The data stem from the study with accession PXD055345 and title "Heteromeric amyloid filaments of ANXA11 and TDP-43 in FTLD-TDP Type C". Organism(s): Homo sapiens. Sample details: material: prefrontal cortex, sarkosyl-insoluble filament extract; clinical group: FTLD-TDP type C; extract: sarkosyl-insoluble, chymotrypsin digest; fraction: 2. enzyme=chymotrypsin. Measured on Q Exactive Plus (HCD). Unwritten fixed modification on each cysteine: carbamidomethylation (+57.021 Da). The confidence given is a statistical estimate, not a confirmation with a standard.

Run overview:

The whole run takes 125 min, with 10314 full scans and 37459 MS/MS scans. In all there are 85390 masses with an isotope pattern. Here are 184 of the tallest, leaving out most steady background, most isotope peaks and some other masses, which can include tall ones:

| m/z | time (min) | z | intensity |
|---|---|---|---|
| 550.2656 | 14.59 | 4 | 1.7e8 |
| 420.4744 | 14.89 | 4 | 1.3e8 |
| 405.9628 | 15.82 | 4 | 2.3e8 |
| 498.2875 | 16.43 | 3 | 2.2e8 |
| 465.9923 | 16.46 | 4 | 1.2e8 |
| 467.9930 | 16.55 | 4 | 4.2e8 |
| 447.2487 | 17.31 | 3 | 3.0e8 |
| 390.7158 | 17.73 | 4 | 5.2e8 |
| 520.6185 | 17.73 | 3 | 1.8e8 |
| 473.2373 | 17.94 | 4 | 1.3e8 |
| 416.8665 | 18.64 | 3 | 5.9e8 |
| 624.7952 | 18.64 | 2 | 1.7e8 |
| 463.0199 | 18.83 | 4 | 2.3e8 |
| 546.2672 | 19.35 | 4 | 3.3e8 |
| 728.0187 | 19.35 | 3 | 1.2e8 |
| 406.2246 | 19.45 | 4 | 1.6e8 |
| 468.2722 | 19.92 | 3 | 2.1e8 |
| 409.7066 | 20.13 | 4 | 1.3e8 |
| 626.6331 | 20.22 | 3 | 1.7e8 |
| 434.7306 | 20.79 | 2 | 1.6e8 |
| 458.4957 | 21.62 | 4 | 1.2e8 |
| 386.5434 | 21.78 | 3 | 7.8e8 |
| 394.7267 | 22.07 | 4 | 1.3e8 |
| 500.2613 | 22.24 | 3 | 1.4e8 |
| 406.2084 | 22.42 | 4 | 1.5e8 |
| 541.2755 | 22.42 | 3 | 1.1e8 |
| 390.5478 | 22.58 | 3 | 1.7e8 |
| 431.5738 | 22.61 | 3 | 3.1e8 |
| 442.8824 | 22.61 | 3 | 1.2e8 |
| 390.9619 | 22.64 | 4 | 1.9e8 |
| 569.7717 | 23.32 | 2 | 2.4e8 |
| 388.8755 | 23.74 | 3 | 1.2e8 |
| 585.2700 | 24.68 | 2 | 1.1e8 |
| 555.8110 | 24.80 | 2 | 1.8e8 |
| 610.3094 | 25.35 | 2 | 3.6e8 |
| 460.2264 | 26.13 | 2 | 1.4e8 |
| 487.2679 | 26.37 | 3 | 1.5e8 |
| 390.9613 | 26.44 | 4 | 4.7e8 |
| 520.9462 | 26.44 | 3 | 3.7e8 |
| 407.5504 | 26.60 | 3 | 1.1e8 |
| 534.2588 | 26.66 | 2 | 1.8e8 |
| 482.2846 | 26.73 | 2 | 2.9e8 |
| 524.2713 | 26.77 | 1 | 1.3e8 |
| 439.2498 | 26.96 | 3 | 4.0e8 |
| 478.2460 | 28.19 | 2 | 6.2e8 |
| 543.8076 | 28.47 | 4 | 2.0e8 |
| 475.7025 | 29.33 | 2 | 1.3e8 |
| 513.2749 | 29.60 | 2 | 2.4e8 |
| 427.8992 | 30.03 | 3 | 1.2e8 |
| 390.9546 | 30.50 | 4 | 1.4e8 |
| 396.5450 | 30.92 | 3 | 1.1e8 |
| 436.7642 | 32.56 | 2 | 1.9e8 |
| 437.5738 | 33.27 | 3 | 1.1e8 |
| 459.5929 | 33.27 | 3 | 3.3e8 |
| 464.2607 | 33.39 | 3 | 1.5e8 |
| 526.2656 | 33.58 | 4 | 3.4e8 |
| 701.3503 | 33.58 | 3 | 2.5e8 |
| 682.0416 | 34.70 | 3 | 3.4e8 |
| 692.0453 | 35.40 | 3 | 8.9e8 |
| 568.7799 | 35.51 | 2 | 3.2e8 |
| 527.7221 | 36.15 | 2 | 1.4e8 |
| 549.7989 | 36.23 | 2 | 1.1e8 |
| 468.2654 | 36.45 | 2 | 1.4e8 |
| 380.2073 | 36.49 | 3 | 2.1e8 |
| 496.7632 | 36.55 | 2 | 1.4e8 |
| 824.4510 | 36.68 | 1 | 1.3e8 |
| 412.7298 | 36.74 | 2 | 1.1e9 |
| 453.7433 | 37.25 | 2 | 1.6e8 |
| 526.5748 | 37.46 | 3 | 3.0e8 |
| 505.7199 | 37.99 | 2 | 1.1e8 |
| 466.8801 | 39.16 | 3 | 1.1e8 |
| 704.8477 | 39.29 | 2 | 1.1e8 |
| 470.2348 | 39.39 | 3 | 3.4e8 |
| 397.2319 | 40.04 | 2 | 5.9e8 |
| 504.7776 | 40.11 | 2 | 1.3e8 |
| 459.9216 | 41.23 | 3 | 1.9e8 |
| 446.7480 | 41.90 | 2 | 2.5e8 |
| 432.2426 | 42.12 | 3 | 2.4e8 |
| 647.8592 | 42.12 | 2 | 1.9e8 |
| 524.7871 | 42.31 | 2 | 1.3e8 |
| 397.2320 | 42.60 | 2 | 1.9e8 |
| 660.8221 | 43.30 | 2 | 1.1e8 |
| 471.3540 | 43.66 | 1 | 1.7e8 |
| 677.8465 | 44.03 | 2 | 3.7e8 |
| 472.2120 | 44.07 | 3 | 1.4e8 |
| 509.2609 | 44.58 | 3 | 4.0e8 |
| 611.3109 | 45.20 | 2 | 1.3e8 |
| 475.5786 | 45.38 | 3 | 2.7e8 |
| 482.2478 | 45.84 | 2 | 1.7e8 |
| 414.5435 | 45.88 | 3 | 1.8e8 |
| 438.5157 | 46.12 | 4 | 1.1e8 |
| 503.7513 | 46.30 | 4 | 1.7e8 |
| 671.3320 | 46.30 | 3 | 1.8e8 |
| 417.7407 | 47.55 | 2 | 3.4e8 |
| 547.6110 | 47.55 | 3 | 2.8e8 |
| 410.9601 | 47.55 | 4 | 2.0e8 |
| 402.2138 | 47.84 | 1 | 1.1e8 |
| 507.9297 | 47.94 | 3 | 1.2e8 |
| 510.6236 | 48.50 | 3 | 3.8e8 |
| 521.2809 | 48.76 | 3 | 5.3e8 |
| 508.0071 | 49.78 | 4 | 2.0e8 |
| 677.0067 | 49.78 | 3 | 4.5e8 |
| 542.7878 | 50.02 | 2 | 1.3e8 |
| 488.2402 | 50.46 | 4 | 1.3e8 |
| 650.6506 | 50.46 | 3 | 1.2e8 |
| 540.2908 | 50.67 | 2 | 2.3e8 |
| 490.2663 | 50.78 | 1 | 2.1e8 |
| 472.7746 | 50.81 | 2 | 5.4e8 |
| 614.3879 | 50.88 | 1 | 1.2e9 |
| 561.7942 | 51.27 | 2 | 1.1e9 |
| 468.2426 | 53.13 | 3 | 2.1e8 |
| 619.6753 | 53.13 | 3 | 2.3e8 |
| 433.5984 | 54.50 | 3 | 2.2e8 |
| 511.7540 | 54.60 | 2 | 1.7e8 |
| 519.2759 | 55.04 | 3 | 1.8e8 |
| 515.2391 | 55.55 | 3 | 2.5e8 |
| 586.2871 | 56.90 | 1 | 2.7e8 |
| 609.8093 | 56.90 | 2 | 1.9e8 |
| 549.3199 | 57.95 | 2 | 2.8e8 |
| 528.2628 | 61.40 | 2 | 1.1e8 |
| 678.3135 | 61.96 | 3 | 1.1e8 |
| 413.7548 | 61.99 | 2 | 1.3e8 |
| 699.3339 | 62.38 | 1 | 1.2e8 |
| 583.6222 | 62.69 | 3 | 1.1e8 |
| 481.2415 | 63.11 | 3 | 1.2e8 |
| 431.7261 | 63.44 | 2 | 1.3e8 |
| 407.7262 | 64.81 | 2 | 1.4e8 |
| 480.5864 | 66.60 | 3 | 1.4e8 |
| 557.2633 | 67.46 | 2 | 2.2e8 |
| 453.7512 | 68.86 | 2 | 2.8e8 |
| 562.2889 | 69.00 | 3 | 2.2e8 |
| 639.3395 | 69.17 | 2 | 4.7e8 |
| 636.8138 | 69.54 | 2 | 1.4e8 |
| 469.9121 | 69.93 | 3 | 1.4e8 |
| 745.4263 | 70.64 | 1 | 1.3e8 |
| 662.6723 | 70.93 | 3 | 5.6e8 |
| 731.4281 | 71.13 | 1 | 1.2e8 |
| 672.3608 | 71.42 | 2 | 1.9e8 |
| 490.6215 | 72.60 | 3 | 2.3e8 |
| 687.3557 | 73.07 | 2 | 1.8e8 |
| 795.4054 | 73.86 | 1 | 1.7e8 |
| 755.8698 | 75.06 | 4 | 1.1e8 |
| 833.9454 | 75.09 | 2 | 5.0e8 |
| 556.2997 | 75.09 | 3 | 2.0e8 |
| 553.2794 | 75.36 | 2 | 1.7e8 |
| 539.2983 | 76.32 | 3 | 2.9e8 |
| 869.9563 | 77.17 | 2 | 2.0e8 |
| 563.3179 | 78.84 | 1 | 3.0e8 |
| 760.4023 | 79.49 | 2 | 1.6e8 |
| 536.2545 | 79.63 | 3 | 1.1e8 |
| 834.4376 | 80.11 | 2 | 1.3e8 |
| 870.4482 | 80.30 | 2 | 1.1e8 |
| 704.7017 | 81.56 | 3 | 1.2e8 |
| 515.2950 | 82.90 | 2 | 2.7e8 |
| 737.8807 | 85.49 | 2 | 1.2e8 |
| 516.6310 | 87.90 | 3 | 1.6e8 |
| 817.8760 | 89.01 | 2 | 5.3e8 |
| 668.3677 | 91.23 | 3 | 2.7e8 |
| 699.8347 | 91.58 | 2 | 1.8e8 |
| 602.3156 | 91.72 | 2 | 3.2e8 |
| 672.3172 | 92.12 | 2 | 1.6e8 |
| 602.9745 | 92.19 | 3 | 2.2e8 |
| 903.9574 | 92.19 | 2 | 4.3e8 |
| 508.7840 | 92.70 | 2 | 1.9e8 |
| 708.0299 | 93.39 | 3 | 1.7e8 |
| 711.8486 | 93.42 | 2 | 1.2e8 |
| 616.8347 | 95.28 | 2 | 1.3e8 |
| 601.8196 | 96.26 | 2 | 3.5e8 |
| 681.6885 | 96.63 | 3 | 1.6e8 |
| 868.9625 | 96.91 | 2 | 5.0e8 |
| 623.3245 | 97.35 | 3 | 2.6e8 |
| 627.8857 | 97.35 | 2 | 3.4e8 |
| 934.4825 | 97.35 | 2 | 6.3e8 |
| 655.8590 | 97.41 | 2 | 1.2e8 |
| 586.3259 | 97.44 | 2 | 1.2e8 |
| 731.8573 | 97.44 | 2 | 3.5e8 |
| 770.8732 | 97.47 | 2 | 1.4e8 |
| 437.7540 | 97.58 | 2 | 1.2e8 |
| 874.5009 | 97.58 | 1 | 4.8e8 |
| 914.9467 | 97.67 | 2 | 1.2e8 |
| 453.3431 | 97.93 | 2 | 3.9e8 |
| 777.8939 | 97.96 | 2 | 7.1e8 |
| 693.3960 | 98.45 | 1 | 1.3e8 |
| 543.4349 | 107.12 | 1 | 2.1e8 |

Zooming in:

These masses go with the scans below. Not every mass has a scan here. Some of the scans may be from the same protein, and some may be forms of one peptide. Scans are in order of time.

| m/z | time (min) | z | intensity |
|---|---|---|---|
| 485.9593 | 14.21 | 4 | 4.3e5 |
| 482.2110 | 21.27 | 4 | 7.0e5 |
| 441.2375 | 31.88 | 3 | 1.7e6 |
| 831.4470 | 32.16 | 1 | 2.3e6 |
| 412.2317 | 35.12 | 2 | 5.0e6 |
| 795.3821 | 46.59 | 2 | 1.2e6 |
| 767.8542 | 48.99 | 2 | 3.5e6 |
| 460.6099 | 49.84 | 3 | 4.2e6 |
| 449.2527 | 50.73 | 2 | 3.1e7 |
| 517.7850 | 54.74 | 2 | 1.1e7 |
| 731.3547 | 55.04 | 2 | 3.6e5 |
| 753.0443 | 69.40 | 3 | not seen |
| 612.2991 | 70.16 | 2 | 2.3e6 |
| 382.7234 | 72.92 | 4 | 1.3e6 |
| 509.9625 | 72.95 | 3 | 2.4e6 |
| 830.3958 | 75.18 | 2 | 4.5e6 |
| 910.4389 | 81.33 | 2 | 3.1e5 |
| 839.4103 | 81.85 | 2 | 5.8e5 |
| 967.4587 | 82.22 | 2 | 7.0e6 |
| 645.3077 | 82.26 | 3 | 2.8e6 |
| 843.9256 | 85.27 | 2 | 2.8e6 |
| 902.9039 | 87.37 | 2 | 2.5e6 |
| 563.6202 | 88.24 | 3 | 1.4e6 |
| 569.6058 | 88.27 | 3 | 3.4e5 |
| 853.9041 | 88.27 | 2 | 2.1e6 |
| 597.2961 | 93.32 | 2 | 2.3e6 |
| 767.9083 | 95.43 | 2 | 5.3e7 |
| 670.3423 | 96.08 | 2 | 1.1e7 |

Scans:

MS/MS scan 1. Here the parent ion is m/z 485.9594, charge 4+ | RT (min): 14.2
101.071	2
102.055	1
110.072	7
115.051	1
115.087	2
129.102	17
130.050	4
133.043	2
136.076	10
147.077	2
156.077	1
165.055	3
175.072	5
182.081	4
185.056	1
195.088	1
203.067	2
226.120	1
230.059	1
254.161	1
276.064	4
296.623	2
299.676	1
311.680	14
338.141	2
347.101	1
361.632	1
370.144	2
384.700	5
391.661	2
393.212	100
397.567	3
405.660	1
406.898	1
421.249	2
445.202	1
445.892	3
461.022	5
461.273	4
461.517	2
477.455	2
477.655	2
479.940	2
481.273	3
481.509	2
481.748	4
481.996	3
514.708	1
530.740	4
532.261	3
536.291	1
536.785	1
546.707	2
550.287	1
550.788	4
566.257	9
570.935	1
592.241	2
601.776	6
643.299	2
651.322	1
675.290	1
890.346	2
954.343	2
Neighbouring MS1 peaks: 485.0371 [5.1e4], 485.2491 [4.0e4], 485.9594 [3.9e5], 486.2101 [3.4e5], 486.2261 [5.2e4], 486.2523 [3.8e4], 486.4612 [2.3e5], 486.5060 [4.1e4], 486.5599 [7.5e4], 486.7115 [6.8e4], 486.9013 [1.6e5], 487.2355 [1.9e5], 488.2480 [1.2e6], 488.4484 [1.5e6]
Peak assignments:
ion	m/z
y(6)^2	393.21
imm(Y)	136.08
y(9)^2	566.26
imm(H)	110.07
y(10)^2	601.78
a(2)	175.07
y(6)-NH3^2	384.70
y(1)	182.08
y(8)^2	530.74
internal-CD	276.06
y(4)	532.26
b(5)	592.24
b(2)	203.07
imm(C(cam))	133.04
b(5)^2	296.62
y(11)-CH4SO^2	643.30
b(6)^2	370.14
internal-ACD	347.10
internal-PR	254.16
y(11)^2	675.29
internal-HG	195.09
b(4)	445.20
b(6)-NH3^2	361.63
b(2)-H2O	185.06
b(7)^2	405.66
Peptide matches:
1) DSKNM(+15.99)M(+15.99)AACDPRHGRY (prob. 0.99)

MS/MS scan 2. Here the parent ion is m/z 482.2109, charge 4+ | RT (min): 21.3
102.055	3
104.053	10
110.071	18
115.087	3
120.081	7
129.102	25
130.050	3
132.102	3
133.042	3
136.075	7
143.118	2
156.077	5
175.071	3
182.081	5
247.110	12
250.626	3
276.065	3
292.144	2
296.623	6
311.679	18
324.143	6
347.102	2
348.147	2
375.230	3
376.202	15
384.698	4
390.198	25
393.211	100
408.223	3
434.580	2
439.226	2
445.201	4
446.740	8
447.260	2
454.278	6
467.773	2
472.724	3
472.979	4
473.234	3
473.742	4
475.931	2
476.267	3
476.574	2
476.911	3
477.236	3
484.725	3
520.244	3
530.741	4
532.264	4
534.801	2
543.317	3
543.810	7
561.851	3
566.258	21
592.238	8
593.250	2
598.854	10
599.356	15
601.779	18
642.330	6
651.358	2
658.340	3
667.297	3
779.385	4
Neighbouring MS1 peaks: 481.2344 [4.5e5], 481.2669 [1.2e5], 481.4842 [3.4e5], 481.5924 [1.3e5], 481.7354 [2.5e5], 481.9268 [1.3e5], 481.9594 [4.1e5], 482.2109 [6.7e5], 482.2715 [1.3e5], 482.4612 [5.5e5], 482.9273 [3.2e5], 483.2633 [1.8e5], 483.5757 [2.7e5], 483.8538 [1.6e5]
Peak assignments:
ion	m/z
y(6)^2	393.21
y(9)^2	566.26
y(10)^2	601.78
imm(H)	110.07
imm(M)	104.05
b(5)	592.24
imm(Y)	136.08
b(5)^2	296.62
y(1)	182.08
b(4)	445.20
y(8)^2	530.74
y(4)	532.26
y(6)-NH3^2	384.70
internal-CD	276.07
imm(C(cam))	133.04
y(11)^2	667.30
a(2)	175.07
internal-ACD	347.10
Peptide matches:
1) DSKNM(+15.99)MAACDPRHGRY at M+1 (prob. 0.99)

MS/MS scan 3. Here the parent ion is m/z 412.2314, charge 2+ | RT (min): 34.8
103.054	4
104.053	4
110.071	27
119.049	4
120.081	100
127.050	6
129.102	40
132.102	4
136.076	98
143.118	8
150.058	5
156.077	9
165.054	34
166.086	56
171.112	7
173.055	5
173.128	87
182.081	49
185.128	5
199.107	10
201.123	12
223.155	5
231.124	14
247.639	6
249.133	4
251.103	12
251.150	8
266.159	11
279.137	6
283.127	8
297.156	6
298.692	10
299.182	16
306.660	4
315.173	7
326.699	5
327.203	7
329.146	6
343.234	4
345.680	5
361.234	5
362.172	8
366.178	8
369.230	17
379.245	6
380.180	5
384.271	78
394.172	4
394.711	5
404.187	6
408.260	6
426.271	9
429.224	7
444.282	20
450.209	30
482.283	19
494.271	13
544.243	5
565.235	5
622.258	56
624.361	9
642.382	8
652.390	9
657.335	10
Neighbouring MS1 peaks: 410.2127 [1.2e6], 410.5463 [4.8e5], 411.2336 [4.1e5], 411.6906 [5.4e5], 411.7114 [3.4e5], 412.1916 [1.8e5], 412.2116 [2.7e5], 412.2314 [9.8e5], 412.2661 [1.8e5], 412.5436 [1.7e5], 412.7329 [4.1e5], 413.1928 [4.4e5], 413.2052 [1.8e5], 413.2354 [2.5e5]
Peak assignments:
ion	m/z
imm(Y)	136.08
y(1)	182.08
b(4)	444.28
b(4)-H2O	426.27
y(2)	283.13
b(6)	642.38
y(3)-H2O	362.17
y(3)	380.18
b(3)	343.23
Peptide matches:
1) KLTTPTY (prob. 0.99)

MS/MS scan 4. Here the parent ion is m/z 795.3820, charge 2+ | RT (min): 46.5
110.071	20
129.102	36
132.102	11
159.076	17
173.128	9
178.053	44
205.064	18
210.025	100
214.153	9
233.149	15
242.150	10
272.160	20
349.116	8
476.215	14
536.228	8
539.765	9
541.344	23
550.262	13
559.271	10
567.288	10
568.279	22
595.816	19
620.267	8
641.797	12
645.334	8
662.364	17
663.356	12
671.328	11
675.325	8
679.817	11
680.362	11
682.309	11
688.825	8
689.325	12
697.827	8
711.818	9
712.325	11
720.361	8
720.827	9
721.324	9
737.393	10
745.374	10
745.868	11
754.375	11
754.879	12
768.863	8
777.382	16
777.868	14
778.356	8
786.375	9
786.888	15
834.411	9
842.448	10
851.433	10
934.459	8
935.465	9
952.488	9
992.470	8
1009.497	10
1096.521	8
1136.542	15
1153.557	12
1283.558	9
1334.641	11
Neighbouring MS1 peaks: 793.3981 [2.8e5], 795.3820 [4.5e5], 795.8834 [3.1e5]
Peak assignments:
ion	m/z
b(13)-H2O^2	568.28
imm(H)	110.07
y(3)-H2O	272.16
internal-GM(+15.99)	205.06
b(6)-H2O	662.36
internal-GT	159.08
b(8)-NH3	777.38
y(2)	233.15
y(5)-H2O	476.22
b(5)-NH3	550.26
b(14)-H2O^2	641.80
b(13)	1153.56
y(1)	132.10
b(5)	567.29
b(2)	242.15
b(9)	851.43
b(11)	1009.50
b(7)	737.39
a(2)	214.15
b(14)-NH3	1283.56
b(10)	952.49
precursor-H2O^2	786.38
b(9)-NH3	834.41
b(12)-H2O^2	539.77
b(10)-NH3	935.47
y(8)-H2O	721.32
b(16)-H2O^2	720.83
internal-GSGM(+15.99)	349.12
y(8)-CH4SO	675.33
y(7)-H2O	620.27
b(11)-NH3	992.47
b(7)-NH3	720.36
Peptide matches:
1) QLTHSLGGGTGSGM(+15.99)GTL (prob. 0.99)

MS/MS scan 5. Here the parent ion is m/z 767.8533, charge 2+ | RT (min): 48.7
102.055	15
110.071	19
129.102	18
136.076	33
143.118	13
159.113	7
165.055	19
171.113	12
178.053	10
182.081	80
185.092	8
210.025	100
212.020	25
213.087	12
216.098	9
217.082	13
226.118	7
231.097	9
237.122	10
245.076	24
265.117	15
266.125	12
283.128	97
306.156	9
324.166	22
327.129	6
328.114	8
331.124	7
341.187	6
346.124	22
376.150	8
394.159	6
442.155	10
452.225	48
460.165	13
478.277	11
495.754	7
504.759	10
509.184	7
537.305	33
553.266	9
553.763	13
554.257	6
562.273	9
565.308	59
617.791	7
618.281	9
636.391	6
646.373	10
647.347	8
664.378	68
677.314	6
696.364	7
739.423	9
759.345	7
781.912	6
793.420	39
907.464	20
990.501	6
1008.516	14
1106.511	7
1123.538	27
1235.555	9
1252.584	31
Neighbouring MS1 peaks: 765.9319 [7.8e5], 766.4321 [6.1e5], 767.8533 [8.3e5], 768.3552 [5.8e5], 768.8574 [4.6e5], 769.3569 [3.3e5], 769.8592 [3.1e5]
Peak assignments:
ion	m/z
y(2)	283.13
y(1)	182.08
b(6)	664.38
b(5)	565.31
b(4)	452.23
b(7)	793.42
imm(Y)	136.08
b(11)	1252.58
b(10)	1123.54
internal-DE	245.08
internal-TDE	346.12
b(3)	324.17
b(8)	907.46
imm(H)	110.07
imm(E)	102.06
y(2)-H2O	265.12
b(9)	1008.52
internal-TD	217.08
internal-ENTD	460.17
b(10)-NH3^2	553.76
internal-ET-H2O	213.09
internal-HQ	266.13
internal-VHQL	478.28
b(6)-H2O	646.37
b(9)^2	504.76
b(3)-H2O	306.16
b(11)-NH3	1235.56
b(10)^2	562.27
b(11)-NH3^2	618.28
internal-ET	231.10
internal-NT	216.10
b(10)-H2O^2	553.27
internal-TDE-H2O	328.11
b(6)-NH3	647.35
b(9)-H2O^2	495.75
a(2)	159.11
b(10)-NH3	1106.51
internal-NTD	331.12
y(4)-H2O	509.18
b(11)-H2O^2	617.79
precursor-NH3^2	759.35
y(3)-H2O	394.16
b(9)-H2O	990.50
b(12)^2	677.31
Peptide matches:
1) SVHQLVENTDETY (prob. 0.99)

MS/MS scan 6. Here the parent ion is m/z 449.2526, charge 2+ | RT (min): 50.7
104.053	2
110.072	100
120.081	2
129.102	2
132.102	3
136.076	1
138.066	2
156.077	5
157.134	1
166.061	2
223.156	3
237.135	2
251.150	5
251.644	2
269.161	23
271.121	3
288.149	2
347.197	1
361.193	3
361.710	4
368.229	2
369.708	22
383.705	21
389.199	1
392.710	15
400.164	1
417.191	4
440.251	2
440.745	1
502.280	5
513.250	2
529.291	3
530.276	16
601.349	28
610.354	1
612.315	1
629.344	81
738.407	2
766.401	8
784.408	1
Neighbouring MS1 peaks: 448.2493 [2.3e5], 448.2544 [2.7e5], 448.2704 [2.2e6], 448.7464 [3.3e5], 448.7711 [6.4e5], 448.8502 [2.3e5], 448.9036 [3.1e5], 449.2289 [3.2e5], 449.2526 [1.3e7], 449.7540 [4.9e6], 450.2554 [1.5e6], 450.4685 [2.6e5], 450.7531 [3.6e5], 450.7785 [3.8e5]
Peak assignments:
ion	m/z
imm(H)	110.07
b(5)	629.34
a(5)	601.35
y(2)	269.16
b(6)^2	383.71
b(4)	530.28
b(6)	766.40
y(2)-H2O	251.15
a(4)	502.28
b(3)	417.19
b(2)-NH3	271.12
y(1)	132.10
a(6)	738.41
b(2)	288.15
imm(M)	104.05
internal-VH	237.14
y(3)	368.23
precursor-H2O^2	440.25
b(4)-NH3	513.25
b(3)-NH3	400.16
b(5)-NH3	612.32
y(5)	610.35
a(3)	389.20
Peptide matches:
1) MREIVHL (prob. 0.50)
2) MREIVHI (prob. 0.50)
Leucine and isoleucine cannot be told apart here.

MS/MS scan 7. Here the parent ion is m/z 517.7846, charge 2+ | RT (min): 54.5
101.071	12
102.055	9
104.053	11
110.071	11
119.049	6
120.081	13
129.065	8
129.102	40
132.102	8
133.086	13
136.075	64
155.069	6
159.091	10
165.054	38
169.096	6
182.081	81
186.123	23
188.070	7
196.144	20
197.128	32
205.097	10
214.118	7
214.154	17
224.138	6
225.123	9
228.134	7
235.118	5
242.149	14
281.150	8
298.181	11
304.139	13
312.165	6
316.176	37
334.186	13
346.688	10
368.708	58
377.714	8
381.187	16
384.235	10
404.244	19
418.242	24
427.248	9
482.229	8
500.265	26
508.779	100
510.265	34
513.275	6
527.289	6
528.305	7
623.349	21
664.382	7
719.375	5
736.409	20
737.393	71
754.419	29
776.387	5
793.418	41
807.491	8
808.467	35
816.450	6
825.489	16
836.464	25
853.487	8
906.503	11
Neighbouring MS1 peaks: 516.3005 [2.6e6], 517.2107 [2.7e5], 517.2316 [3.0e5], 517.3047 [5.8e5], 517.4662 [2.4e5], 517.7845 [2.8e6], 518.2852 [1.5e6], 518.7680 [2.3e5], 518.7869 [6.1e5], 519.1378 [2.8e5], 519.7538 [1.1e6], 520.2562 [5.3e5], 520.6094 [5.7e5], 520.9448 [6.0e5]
Peak assignments:
ion	m/z
precursor-H2O^2	508.78
y(1)	182.08
b(6)-NH3	737.39
imm(Y)	136.08
b(6)-H2O^2	368.71
y(6)	793.42
b(4)-NH3	510.27
b(6)	754.42
b(7)-NH3	836.46
b(7)-H2O^2	418.24
internal-NV-CO	186.12
b(5)-NH3	623.35
b(6)-H2O	736.41
a(2)	214.15
a(7)	825.49
b(2)	242.15
a(1)	101.07
y(7)	906.50
internal-RIN	384.24
imm(E)	102.06
b(2)-NH3	225.12
b(7)^2	427.25
y(2)	281.15
b(7)	853.49
b(6)^2	377.71
y(5)	664.38
internal-IN	228.13
internal-NV	214.12
b(4)	527.29
b(2)-H2O	224.14
internal-ERIN	513.28
y(6)-NH3	776.39
Peptide matches:
1) QLERINVY (prob. 0.99)

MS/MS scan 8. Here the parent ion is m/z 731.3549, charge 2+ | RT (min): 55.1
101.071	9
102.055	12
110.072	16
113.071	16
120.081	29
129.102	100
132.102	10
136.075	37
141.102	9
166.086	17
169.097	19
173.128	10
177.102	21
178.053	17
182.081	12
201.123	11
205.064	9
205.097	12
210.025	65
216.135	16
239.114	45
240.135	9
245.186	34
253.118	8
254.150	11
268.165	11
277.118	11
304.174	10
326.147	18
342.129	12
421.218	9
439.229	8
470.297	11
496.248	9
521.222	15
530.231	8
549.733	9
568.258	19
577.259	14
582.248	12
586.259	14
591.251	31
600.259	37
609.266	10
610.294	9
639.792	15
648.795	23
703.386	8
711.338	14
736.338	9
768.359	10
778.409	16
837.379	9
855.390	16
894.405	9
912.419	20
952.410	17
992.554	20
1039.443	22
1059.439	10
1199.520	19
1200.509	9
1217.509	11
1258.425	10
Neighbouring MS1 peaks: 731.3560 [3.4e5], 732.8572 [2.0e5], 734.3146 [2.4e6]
Peak assignments:
ion	m/z
b(2)	239.11
b(14)-H2O^2	600.26
y(2)	245.19
b(11)	912.42
b(14)-H2O	1199.52
b(3)	326.15
imm(H)	110.07
b(10)	855.39
b(12)-H2O^2	521.22
b(8)	711.34
b(14)	1217.51
b(14)^2	609.27
b(12)	1059.44
y(1)	132.10
b(9)	768.36
b(5)	496.25
b(7)	610.29
b(13)-H2O^2	549.73
b(10)-H2O	837.38
b(4)-H2O	421.22
b(11)-H2O	894.41
b(12)^2	530.23
b(4)	439.23
Peptide matches:
1) THSLGGGTGSGM(+15.99)GTLL (prob. 0.99)

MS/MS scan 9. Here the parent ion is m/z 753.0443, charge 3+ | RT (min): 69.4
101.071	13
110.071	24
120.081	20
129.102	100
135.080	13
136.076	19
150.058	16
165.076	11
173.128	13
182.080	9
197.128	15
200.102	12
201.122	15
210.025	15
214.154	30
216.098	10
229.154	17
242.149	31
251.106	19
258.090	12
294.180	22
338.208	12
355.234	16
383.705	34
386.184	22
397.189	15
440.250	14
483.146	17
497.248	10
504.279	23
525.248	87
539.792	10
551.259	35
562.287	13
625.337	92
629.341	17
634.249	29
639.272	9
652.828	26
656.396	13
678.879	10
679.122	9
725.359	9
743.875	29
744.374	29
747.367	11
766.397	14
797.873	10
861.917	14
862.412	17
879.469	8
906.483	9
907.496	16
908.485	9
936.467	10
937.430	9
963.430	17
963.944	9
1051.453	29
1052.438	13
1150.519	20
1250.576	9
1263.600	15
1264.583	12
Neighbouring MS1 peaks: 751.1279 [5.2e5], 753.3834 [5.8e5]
Peak assignments:
ion	m/z
b(6)^2	383.71
imm(H)	110.07
b(8)^2	504.28
y(2)	294.18
imm(F)	120.08
b(5)	629.34
b(15)^2 iso1	862.41
b(6)	766.40
b(15)^2	861.92
b(7)^2	440.25
imm(Q)	101.07
precursor-NH3^3	747.37
b(14)^2	797.87
b(9)^2	539.79
y(12)	1250.58
Peptide matches:
1) MREIVHIQAGQCGNQIGAKF (prob. 0.45)
2) MREIVHLQAGQCGNQIGAKF (prob. 0.45)
Leucine and isoleucine cannot be told apart here.

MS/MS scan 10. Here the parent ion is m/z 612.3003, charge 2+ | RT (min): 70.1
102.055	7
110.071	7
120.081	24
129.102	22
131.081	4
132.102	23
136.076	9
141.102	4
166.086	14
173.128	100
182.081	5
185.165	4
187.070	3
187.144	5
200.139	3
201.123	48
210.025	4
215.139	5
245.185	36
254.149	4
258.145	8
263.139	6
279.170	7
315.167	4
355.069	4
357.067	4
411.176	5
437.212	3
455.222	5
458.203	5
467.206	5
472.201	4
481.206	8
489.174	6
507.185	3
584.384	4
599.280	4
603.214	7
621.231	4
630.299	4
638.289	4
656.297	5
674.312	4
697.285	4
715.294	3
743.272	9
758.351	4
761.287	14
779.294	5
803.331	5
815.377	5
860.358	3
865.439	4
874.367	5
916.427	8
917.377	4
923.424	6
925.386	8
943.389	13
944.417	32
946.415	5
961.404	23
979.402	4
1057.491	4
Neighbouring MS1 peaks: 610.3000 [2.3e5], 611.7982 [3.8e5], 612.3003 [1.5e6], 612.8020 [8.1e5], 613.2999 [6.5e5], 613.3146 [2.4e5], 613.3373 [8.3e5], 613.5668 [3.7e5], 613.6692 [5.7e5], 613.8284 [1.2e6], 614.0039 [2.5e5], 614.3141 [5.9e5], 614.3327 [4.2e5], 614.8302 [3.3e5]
Against scan 8, the neutral mass is about 238.11 Da lighter. Recurring here: scan 8's y(1) and y(2). Moved by the same mass: that scan's b(4) to 201.12 (b(2) here), b(5) to 258.15 (b(3) here), b(11) to 674.31 (b(9) here).
Peak assignments:
ion	m/z
a(2)	173.13
b(2)	201.12
y(2)	245.19
b(12)-H2O	961.40
y(1)	132.10
b(3)	258.15
internal-TL	215.14
b(6)-H2O	455.22
b(10)-H2O	803.33
b(9)-H2O	656.30
internal-TL-CO	187.14
b(8)-H2O	599.28
b(9)	674.31
b(4)	315.17
b(11)-H2O	860.36
Peptide matches:
1) SLGGGTGSGM(+15.99)GTLL (prob. 0.90)

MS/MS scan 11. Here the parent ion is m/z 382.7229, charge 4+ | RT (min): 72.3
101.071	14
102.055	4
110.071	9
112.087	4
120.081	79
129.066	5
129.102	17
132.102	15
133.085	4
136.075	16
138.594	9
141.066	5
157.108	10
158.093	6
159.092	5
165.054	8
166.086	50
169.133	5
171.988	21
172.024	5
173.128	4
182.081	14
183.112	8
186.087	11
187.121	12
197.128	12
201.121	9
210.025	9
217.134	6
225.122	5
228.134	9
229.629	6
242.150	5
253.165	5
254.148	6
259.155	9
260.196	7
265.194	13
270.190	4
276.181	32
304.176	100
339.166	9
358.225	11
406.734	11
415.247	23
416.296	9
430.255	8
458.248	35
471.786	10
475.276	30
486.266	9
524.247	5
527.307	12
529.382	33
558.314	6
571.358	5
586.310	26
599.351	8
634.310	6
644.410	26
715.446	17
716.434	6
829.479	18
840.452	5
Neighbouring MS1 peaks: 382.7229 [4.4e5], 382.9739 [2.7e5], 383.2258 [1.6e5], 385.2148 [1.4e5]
Peak assignments:
ion	m/z
b(2)	304.18
imm(F)	120.08
b(4)	458.25
y(4)	529.38
a(2)	276.18
b(5)	586.31
y(5)	644.41
y(7)^2	415.25
y(7)	829.48
y(6)	715.45
y(1)	132.10
imm(Q)	101.07
y(4)^2	265.19
y(9)-NH3^2	527.31
internal-GQ	186.09
y(6)^2	358.23
y(7)-NH3^2	406.73
y(8)^2	471.79
b(3)^2	201.12
internal-LN	228.13
y(3)	416.30
a(4)	430.26
y(2)	260.20
a(5)	558.31
internal-GQ-CO	158.09
b(4)^2	229.63
internal-QL	242.15
imm(R-NH3)	112.09
internal-LR	270.19
Peptide matches:
1) RFPGQLNADLRKL (prob. 0.99)

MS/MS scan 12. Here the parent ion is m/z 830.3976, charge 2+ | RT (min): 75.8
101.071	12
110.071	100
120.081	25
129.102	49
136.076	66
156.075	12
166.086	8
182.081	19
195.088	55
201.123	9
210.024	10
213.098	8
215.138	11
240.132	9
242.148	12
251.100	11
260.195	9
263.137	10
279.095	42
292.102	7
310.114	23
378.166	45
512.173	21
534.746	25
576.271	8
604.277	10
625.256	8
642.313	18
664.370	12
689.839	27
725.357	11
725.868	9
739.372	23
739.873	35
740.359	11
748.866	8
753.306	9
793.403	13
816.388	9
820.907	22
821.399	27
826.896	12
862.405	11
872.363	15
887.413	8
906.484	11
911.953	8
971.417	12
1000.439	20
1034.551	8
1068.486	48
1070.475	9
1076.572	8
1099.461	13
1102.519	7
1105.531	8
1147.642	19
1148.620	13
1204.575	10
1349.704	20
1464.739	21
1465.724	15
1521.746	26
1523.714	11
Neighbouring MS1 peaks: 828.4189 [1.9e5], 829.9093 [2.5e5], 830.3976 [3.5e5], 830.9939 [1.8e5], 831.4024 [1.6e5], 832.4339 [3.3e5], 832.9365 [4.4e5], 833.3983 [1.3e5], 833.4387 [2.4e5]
Peak assignments:
ion	m/z
imm(H)	110.07
imm(Y)	136.08
b(2)	195.09
y(3)-NH3	378.17
b(13)^2 iso1	739.87
b(12)^2	689.84
precursor-NH3^2	821.40
y(13)	1521.75
b(3)	310.11
b(13)^2	739.37
precursor-H2O^2	820.91
y(12)	1464.74
b(5)	512.17
y(11)	1349.70
y(1)	182.08
y(9)	1147.64
y(5)	664.37
imm(Q)	101.07
internal-LQ	242.15
y(2)-H2O	263.14
b(7)	753.31
y(8)	1034.55
b(6)	625.26
b(10)^2	576.27
b(3)-H2O	292.10
Peptide matches:
1) HGDSDLQLERINVY at M+1 (prob. 0.80)

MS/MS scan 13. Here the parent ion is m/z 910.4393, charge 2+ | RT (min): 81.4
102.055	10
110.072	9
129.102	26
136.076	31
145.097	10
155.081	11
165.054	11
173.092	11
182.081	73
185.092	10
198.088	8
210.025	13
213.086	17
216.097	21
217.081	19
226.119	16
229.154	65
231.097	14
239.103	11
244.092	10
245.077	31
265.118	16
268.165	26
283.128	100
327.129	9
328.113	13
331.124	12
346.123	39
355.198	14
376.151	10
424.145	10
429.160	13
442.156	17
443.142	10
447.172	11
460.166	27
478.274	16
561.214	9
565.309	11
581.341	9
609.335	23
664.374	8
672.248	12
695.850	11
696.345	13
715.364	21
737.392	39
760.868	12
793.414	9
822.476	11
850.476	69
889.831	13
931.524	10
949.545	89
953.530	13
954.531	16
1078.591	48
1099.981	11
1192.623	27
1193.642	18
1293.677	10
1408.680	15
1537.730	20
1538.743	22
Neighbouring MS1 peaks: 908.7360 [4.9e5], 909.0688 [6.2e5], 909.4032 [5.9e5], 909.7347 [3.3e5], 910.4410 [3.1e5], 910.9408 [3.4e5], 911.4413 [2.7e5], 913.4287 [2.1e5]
Relative to scan 5, the neutral mass is about 285.17 Da heavier. The peaks in common include that scan's y(1) and y(2). Moved by the same mass: scan 5's b(3) to 609.34 (b(6) here), b(4) to 737.39 (b(7) here), b(5) to 850.48 (b(8) here), b(6) to 949.55 (b(9) here), b(7) to 1078.59 (b(10) here).
Peak assignments:
ion	m/z
y(2)	283.13
b(9)	949.55
y(1)	182.08
b(8)	850.48
b(10)	1078.59
internal-TDE	346.12
b(7)	737.39
imm(Y)	136.08
internal-DE	245.08
b(11)	1192.62
internal-ENTD	460.17
b(3)-H2O	268.17
b(6)	609.34
internal-NT	216.10
internal-TD	217.08
internal-ET-H2O	213.09
y(2)-H2O	265.12
internal-VHQL	478.27
b(4)-H2O	355.20
internal-ET	231.10
internal-TDE-H2O	328.11
b(13)-NH3^2	696.35
b(14)-NH3^2	760.87
internal-NTD	331.12
b(2)	173.09
b(13)-H2O^2	695.85
a(8)	822.48
internal-TDET	447.17
b(2)-H2O	155.08
internal-EN	244.09
a(2)	145.10
b(12)	1293.68
imm(E)	102.06
a(6)	581.34
imm(H)	110.07
internal-NT-H2O	198.09
Peptide matches:
1) ATLSVHQLVENTDETY (prob. 0.99)

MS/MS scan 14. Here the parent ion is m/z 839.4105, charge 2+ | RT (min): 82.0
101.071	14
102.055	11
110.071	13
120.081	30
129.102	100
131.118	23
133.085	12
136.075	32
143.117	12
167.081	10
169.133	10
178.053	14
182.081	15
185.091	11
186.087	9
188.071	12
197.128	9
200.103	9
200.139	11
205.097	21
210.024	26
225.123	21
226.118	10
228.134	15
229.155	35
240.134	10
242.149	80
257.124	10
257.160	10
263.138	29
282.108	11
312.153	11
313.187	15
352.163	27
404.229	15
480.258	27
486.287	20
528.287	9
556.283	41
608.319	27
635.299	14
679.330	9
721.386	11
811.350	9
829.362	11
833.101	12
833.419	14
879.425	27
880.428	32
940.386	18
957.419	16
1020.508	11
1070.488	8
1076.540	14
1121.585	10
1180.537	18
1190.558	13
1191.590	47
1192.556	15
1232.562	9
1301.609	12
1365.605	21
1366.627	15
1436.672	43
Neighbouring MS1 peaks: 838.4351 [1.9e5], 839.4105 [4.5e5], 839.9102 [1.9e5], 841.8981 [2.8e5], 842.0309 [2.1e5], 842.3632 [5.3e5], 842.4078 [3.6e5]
Peak assignments:
ion	m/z
b(2)	242.15
y(13)	1436.67
imm(F)	120.08
y(2)	352.16
y(5)	608.32
y(3)	480.26
b(2)-NH3	225.12
y(1)	205.10
b(9)-NH3	940.39
y(10)	1180.54
b(9)	957.42
b(3)	313.19
internal-GAKF	404.23
imm(Q)	101.07
y(9)	1020.51
b(8)	829.36
internal-GAK	257.16
internal-QAG	257.12
b(8)-H2O	811.35
b(10)	1070.49
Peptide matches:
1) IQAGQCGNQIGAKFW (prob. 0.50)
2) LQAGQCGNQIGAKFW (prob. 0.50)
Leucine and isoleucine cannot be told apart here.

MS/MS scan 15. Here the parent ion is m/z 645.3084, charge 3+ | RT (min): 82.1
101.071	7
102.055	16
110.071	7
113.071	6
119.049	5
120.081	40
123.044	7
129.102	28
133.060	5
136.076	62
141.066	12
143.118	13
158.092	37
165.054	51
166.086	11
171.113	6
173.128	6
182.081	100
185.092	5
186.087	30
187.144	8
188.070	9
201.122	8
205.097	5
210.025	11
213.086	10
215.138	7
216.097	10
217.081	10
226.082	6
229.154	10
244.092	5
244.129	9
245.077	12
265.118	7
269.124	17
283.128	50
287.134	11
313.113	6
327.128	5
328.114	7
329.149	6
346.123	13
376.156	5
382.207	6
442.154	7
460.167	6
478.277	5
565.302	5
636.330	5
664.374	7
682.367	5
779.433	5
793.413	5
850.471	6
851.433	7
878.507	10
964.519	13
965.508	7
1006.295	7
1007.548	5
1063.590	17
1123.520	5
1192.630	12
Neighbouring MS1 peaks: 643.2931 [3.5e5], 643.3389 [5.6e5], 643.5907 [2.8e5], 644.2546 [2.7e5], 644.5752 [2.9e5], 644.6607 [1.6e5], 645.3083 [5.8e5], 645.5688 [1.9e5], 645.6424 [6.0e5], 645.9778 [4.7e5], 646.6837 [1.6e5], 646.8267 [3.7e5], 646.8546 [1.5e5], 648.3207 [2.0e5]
Compared with scan 13, this peptide measures about 114.04 Da heavier. Recurring here: scan 13's y(1) and y(2). Moved by the same mass: that scan's b(2) to 287.13 (b(3) here), b(7) to 851.43 (b(8) here), b(8) to 964.52 (b(9) here), b(9) to 1063.59 (b(10) here), b(10) to 1192.63 (b(11) here).
Peak assignments:
ion	m/z
y(1)	182.08
imm(Y)	136.08
y(2)	283.13
a(2)	158.09
b(2)	186.09
b(10)	1063.59
b(3)-H2O	269.12
imm(E)	102.06
internal-TDE	346.12
b(9)	964.52
internal-DE	245.08
b(11)	1192.63
b(3)	287.13
internal-NT	216.10
internal-TD	217.08
internal-LS	201.12
internal-TL-CO	187.14
y(2)-H2O	265.12
imm(Q)	101.07
imm(H)	110.07
internal-TL	215.14
internal-TDE-H2O	328.11
b(8)	851.43
internal-LS-CO	173.13
internal-EN-H2O	226.08
internal-ENTD	460.17
b(4)-H2O	382.21
internal-EN	244.09
internal-VHQL	478.28
Peptide matches:
1) NATLSVHQLVENTDETY (prob. 0.99)

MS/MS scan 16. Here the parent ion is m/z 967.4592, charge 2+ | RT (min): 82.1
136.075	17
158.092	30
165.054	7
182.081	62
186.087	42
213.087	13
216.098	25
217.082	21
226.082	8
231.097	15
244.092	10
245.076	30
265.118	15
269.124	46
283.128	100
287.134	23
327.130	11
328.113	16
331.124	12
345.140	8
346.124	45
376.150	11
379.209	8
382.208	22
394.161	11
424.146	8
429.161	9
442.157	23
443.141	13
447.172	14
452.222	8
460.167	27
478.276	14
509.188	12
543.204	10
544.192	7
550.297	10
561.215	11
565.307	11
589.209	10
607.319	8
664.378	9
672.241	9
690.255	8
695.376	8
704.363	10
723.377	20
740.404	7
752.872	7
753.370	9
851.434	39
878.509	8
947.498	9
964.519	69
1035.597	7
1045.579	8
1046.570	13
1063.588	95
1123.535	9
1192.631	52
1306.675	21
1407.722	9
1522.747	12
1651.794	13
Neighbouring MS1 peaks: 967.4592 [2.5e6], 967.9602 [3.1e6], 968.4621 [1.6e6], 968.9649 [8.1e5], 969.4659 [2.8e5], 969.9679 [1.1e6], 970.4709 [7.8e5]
Same neutral mass as scan 15, in a different charge state and at about the same time. Shared peaks include scan 15's b(2), b(3), b(8), b(9), b(10), b(11), y(1) and y(2).
Peak assignments:
ion	m/z
y(2)	283.13
b(10)	1063.59
b(9)	964.52
y(1)	182.08
b(11)	1192.63
b(3)-H2O	269.12
internal-TDE	346.12
b(2)	186.09
b(8)	851.43
internal-DE	245.08
a(2)	158.09
internal-ENTD	460.17
internal-NT	216.10
b(3)	287.13
b(4)-H2O	382.21
internal-TD	217.08
b(12)	1306.68
b(7)	723.38
imm(Y)	136.08
internal-TDE-H2O	328.11
y(2)-H2O	265.12
internal-ET	231.10
internal-TDET	447.17
internal-VHQL	478.28
internal-ET-H2O	213.09
b(15)	1651.79
b(10)-NH3	1046.57
b(14)	1522.75
y(4)-H2O	509.19
internal-NTD	331.12
y(3)-H2O	394.16
internal-ENT-H2O	327.13
internal-EN	244.09
b(13)^2	704.36
b(14)-NH3^2	753.37
b(9)-NH3	947.50
b(13)	1407.72
internal-SVHQ	452.22
b(10)-H2O	1045.58
internal-HQL	379.21
internal-EN-H2O	226.08
internal-ENT	345.14
b(14)-H2O^2	752.87
a(10)	1035.60
Peptide matches:
1) NATLSVHQLVENTDETY (prob. 0.99)

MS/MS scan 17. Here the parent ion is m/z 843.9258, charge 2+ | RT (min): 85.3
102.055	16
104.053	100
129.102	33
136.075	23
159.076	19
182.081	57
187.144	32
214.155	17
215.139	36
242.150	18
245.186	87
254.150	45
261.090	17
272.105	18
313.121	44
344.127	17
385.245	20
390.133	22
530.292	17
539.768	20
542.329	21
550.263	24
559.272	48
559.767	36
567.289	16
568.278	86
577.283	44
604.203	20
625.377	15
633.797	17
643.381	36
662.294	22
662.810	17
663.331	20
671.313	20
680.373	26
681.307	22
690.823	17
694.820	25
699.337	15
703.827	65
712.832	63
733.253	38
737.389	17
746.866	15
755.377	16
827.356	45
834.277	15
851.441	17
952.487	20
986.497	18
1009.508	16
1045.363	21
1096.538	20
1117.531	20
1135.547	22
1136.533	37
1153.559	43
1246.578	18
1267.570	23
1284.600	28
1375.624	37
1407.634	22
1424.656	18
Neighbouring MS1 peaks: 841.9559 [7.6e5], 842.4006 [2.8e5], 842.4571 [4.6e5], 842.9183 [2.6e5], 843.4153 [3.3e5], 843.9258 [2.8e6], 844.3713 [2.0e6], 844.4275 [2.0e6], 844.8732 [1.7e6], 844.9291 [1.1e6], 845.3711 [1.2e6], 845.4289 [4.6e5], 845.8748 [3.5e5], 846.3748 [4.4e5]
Against scan 4, the neutral mass is about 97.09 Da heavier. Recurring here: scan 4's b(2), b(5), b(7), b(9), b(10), b(11) and b(13).
Peak assignments:
ion	m/z
imm(M)	104.05
y(2)	245.19
b(13)-H2O^2	568.28
b(16)-H2O^2	712.83
b(13)^2	577.28
b(13)	1153.56
b(13)-NH3	1136.53
internal-LT	215.14
internal-LT-CO	187.14
b(14)	1284.60
b(6)	680.37
b(5)-NH3	550.26
b(14)-NH3	1267.57
b(13)-H2O	1135.55
b(10)	952.49
b(12)-H2O^2	539.77
y(4)-H2O	385.25
b(15)^2	671.31
b(12)	1096.54
internal-GT	159.08
b(16)-H2O	1424.66
b(2)	242.15
b(9)	851.44
b(14)-H2O^2	633.80
a(2)	214.16
b(7)	737.39
b(5)	567.29
b(11)	1009.51
Peptide matches:
1) QLTHSLGGGTGSGMGTLL (prob. 0.99)

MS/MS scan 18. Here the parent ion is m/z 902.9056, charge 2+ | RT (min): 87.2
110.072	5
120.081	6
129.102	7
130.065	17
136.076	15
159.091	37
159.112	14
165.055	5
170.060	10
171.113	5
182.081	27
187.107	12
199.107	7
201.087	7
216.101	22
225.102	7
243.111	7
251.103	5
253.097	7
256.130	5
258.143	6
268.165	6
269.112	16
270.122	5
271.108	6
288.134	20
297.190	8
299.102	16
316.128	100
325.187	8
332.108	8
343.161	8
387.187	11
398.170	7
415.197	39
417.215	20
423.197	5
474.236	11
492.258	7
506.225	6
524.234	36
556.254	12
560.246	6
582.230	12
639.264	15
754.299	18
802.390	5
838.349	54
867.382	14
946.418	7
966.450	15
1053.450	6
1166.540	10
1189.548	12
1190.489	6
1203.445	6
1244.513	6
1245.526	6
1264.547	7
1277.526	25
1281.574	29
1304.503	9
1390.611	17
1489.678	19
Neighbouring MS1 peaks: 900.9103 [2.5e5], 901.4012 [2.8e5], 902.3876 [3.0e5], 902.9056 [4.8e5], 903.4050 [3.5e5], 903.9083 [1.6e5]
Peak assignments:
ion	m/z
b(2)	316.13
b(3)	415.20
imm(W)	159.09
y(5)	524.23
b(11)	1281.57
y(1)	182.08
y(12)	1277.53
a(2)	288.13
y(14)	1489.68
y(13)	1390.61
y(2)	269.11
y(6)	639.26
imm(Y)	136.08
b(10)	1166.54
internal-SDE	332.11
internal-PTGS	343.16
internal-PT	199.11
y(9)	946.42
y(11)	1190.49
y(5)-H2O	506.23
internal-GI	171.11
y(2)-H2O	251.10
internal-HGID	423.20
imm(H)	110.07
internal-PTG	256.13
Peptide matches:
1) WEVISDEHGIDPTGSY (prob. 0.99)

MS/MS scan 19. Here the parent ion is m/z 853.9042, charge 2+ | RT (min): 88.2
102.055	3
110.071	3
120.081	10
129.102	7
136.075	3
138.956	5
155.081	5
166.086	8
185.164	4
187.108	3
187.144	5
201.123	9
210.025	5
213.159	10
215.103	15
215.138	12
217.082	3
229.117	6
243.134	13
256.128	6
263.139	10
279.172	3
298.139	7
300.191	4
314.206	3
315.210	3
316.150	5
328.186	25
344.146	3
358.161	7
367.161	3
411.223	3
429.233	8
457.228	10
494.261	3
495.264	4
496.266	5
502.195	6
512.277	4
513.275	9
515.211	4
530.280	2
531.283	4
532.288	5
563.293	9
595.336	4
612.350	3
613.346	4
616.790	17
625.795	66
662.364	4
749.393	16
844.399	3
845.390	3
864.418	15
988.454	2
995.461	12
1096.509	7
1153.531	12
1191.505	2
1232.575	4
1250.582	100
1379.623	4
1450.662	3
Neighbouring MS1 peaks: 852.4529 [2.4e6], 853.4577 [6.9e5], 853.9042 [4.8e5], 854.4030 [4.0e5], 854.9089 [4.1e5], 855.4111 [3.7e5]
Peak assignments:
ion	m/z
y(12)	1250.58
y(12)^2	625.80
b(3)	328.19
y(12)-H2O^2	616.79
y(7)	749.39
b(2)	215.10
y(8)	864.42
internal-LE	243.13
y(9)	995.46
y(11)	1153.53
internal-LE-CO	215.14
imm(F)	120.08
y(2)	263.14
b(4)	457.23
y(5)	563.29
internal-DL-CO	201.12
y(1)	166.09
a(4)	429.23
y(10)	1096.51
internal-DLE	358.16
internal-PGT	256.13
internal-DL	229.12
internal-PGTMD	502.20
internal-PG	155.08
y(12)-H2O	1232.58
a(3)	300.19
y(13)	1379.62
y(6)	662.36
a(2)	187.11
imm(E)	102.06
precursor-NH3^2	845.39
Peptide matches:
1) VDLEPGTMDSVRSGPF (prob. 0.99)

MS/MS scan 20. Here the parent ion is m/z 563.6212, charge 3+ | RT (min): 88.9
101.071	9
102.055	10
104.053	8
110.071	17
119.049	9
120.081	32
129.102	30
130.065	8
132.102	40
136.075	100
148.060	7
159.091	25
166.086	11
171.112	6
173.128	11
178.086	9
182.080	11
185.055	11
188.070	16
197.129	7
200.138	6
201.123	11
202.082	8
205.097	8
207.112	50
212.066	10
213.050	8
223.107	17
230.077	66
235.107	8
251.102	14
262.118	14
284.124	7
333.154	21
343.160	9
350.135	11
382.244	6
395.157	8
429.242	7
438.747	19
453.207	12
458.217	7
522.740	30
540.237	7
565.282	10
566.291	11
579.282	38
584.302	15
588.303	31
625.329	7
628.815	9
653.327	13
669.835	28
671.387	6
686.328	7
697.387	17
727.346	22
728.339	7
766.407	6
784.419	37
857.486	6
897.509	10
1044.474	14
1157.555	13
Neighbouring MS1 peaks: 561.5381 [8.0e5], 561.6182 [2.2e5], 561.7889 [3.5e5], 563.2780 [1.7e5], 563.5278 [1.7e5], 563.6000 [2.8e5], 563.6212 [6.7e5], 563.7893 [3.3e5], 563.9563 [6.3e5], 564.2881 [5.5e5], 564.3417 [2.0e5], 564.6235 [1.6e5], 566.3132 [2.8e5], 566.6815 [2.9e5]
Peak assignments:
ion	m/z
imm(Y)	136.08
y(1)	132.10
b(11)^2	579.28
b(3)-H2O^2	120.08
b(10)^2	522.74
imm(H)	110.07
b(10)	1044.47
b(11)	1157.56
imm(E)	102.06
b(12)^2	628.82
b(9)^2	458.22
b(13)^2	686.33
b(2)	200.14
Peptide matches:
1) AKGHYTEGAELVDSVL (prob. 0.90)

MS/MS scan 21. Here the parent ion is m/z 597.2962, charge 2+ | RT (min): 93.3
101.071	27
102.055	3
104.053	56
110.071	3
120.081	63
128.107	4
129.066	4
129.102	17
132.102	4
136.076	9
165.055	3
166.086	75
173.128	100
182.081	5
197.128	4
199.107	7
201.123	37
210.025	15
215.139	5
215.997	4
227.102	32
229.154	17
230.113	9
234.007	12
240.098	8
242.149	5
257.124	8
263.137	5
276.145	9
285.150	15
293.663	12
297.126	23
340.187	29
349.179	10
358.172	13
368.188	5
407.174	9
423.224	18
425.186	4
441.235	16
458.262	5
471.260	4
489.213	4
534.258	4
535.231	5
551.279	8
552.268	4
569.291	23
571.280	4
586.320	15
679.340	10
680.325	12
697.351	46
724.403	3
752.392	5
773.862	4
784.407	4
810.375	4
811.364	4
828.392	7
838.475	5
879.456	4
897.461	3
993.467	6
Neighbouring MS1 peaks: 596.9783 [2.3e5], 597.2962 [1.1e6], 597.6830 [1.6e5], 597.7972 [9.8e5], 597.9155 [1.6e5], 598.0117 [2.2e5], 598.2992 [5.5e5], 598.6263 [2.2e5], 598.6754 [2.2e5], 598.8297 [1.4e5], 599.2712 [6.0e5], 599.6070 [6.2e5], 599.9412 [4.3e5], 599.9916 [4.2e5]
Peak assignments:
ion	m/z
a(2)	173.13
y(1)	166.09
imm(F)	120.08
imm(M)	104.05
internal-PELTQQ	697.35
b(2)	201.12
internal-PE	227.10
internal-PEL	340.19
imm(Q)	101.07
y(2)	297.13
internal-PELTQ	569.29
internal-PELT	441.24
internal-TQQ	358.17
internal-TQ	230.11
y(3)-H2O	407.17
internal-QQ	257.12
internal-PE-CO	199.11
y(8)	993.47
internal-LT	215.14
y(4)-H2O	535.23
b(8)-H2O	879.46
internal-TQQM	489.21
y(3)	425.19
internal-VP	197.13
b(8)	897.46
imm(E)	102.06
Peptide matches:
1) TVPELTQQMF (prob. 0.90)

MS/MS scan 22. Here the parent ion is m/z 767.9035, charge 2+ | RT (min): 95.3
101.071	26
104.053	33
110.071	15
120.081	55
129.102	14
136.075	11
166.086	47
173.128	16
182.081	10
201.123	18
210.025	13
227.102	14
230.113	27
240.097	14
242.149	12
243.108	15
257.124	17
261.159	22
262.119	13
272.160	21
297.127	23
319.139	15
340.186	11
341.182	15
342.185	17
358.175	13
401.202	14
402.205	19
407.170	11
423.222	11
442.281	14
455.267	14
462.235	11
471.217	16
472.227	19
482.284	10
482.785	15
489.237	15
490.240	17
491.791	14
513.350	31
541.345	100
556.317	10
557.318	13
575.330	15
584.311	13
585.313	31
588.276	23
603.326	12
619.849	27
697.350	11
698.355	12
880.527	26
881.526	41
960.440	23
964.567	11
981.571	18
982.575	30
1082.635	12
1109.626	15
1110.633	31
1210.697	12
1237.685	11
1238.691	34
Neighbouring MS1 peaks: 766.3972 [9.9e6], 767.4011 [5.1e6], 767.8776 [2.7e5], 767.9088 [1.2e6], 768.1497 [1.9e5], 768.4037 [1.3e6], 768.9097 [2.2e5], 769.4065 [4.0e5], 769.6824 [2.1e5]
Peak assignments:
ion	m/z
b(5)	541.35
imm(F)	120.08
y(1)	166.09
b(8) iso1	881.53
b(11) iso1	1238.69
imm(M)	104.05
a(5)	513.35
b(10) iso1	1110.63
b(9) iso1	982.58
imm(Q)	101.07
b(8)	880.53
y(2)	297.13
b(9)	981.57
b(9)-H2O^2 iso1	482.79
b(10)	1109.63
b(4)	442.28
internal-TQQ	358.18
internal-PELTQQ iso1	698.36
internal-PEL	340.19
internal-PELTQQ	697.35
b(11)	1237.69
b(9)-H2O^2	482.28
Peptide matches:
1) RALTVPELTQQMF at M+1 (prob. 0.55)
2) RALTVPELTQ(+0.98)QMF (prob. 0.25)
3) RALTVPELTQQ(+0.98)MF (prob. 0.10)

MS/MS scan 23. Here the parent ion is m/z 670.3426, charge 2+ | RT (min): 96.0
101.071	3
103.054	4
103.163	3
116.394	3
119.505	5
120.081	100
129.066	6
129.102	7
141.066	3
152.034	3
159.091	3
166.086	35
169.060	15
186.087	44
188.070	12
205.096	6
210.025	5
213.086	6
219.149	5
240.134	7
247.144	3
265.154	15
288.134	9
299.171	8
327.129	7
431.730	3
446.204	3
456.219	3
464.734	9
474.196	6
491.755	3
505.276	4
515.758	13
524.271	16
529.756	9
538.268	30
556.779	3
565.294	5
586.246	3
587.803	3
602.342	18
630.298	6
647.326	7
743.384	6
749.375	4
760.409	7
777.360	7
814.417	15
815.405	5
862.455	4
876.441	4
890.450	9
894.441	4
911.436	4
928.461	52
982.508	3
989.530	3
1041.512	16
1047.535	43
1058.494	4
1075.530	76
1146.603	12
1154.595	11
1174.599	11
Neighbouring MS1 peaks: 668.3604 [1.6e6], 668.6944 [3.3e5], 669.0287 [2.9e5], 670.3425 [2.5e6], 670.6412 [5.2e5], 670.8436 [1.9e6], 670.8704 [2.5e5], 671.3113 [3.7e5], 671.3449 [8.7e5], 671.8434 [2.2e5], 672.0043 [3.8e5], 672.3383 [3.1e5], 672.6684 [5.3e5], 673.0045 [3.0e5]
Peak assignments:
ion	m/z
imm(F)	120.08
b(9)	1075.53
b(8)	928.46
b(2)	186.09
a(9)	1047.54
y(1)	166.09
b(9)^2	538.27
b(5)	602.34
y(8)	1041.51
b(7)	814.42
b(2)-NH3	169.06
y(2)	265.15
a(10)	1146.60
b(10)	1174.60
y(9)	1154.60
b(8)^2	464.73
b(9)-NH3^2	529.76
b(3)	299.17
internal-PDN	327.13
internal-PDNF	474.20
internal-PD	213.09
y(7)	894.44
b(9)-NH3	1058.49
y(7)-H2O	876.44
b(8)-NH3	911.44
y(2)-H2O	247.14
b(10)^2	587.80
imm(Q)	101.07
b(8)-NH3^2	456.22
Peptide matches:
1) GQIFRPDNFVF (prob. 0.99)

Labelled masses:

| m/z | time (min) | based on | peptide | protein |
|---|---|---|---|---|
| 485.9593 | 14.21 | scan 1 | DSKNM(+15.99)M(+15.99)AACDPRHGRY | TUBB2A (or a close relative) |
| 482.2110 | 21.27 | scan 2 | DSKNM(+15.99)MAACDPRHGRY at M+1 | TUBB2A (or a close relative) |
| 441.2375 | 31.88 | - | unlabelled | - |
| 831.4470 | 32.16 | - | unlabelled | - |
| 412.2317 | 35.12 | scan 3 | KLTTPTY | TUBB2A (or a close relative) |
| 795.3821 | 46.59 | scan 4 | QLTHSLGGGTGSGM(+15.99)GTL | TUBB2A (or a close relative) |
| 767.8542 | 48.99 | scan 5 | SVHQLVENTDETY | TUBB2A (or a close relative) |
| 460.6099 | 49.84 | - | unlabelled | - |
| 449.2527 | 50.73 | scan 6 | MREIVHL (I or L uncertain) | TUBB2A (or a close relative) |
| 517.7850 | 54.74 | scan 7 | QLERINVY | TUBB2A (or a close relative) |
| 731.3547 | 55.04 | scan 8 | THSLGGGTGSGM(+15.99)GTLL | TUBB2A (or a close relative) |
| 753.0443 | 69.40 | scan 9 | MREIVHIQAGQCGNQIGAKF (I or L uncertain) | TUBB2A (or a close relative) |
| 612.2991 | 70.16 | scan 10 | SLGGGTGSGM(+15.99)GTLL | TUBB2A (or a close relative) |
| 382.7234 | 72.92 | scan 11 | RFPGQLNADLRKL | TUBB2A (or a close relative) |
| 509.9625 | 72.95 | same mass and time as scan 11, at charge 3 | RFPGQLNADLRKL | TUBB2A (or a close relative) |
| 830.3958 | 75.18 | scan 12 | HGDSDLQLERINVY at M+1 (uncertain) | TUBB2A (or a close relative), if the peptide is right |
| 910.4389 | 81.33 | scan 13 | ATLSVHQLVENTDETY | TUBB2A (or a close relative) |
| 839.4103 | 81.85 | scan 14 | IQAGQCGNQIGAKFW (I or L uncertain) | TUBB2A (or a close relative) |
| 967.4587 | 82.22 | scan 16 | NATLSVHQLVENTDETY | TUBB2A (or a close relative) |
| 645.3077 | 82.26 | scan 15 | NATLSVHQLVENTDETY | TUBB2A (or a close relative) |
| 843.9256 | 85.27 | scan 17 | QLTHSLGGGTGSGMGTLL | TUBB2A (or a close relative) |
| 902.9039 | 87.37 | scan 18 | WEVISDEHGIDPTGSY | TUBB2A (or a close relative) |
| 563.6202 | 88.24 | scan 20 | AKGHYTEGAELVDSVL | TUBB2A (or a close relative) |
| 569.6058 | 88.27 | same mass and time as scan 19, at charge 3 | VDLEPGTMDSVRSGPF | TUBB2A (or a close relative) |
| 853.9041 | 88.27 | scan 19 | VDLEPGTMDSVRSGPF | TUBB2A (or a close relative) |
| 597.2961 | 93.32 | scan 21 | TVPELTQQMF | TUBB2A (or a close relative) |
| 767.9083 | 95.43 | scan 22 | RALTVPELTQQMF at M+1 (modification uncertain) | TUBB2A (or a close relative) |
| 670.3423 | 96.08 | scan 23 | GQIFRPDNFVF | TUBB2A (or a close relative) |

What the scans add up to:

- Scans 1, 2, 3, 4, 5, 6, 7, 8, 9, 10, 11, 13, 14, 15, 16, 17, 18, 19, 20, 21, 22 and 23: 20 peptides of Tubulin beta-2A chain (TUBB2A, Q13885). These scans cover residues 1-36, 43-50, 66-92, 102-117, 134-151, 184-200, 216-222, 241-253 and 282-310 of its 445 residues. Each could also come from a close relative. Scan 12 may belong here too.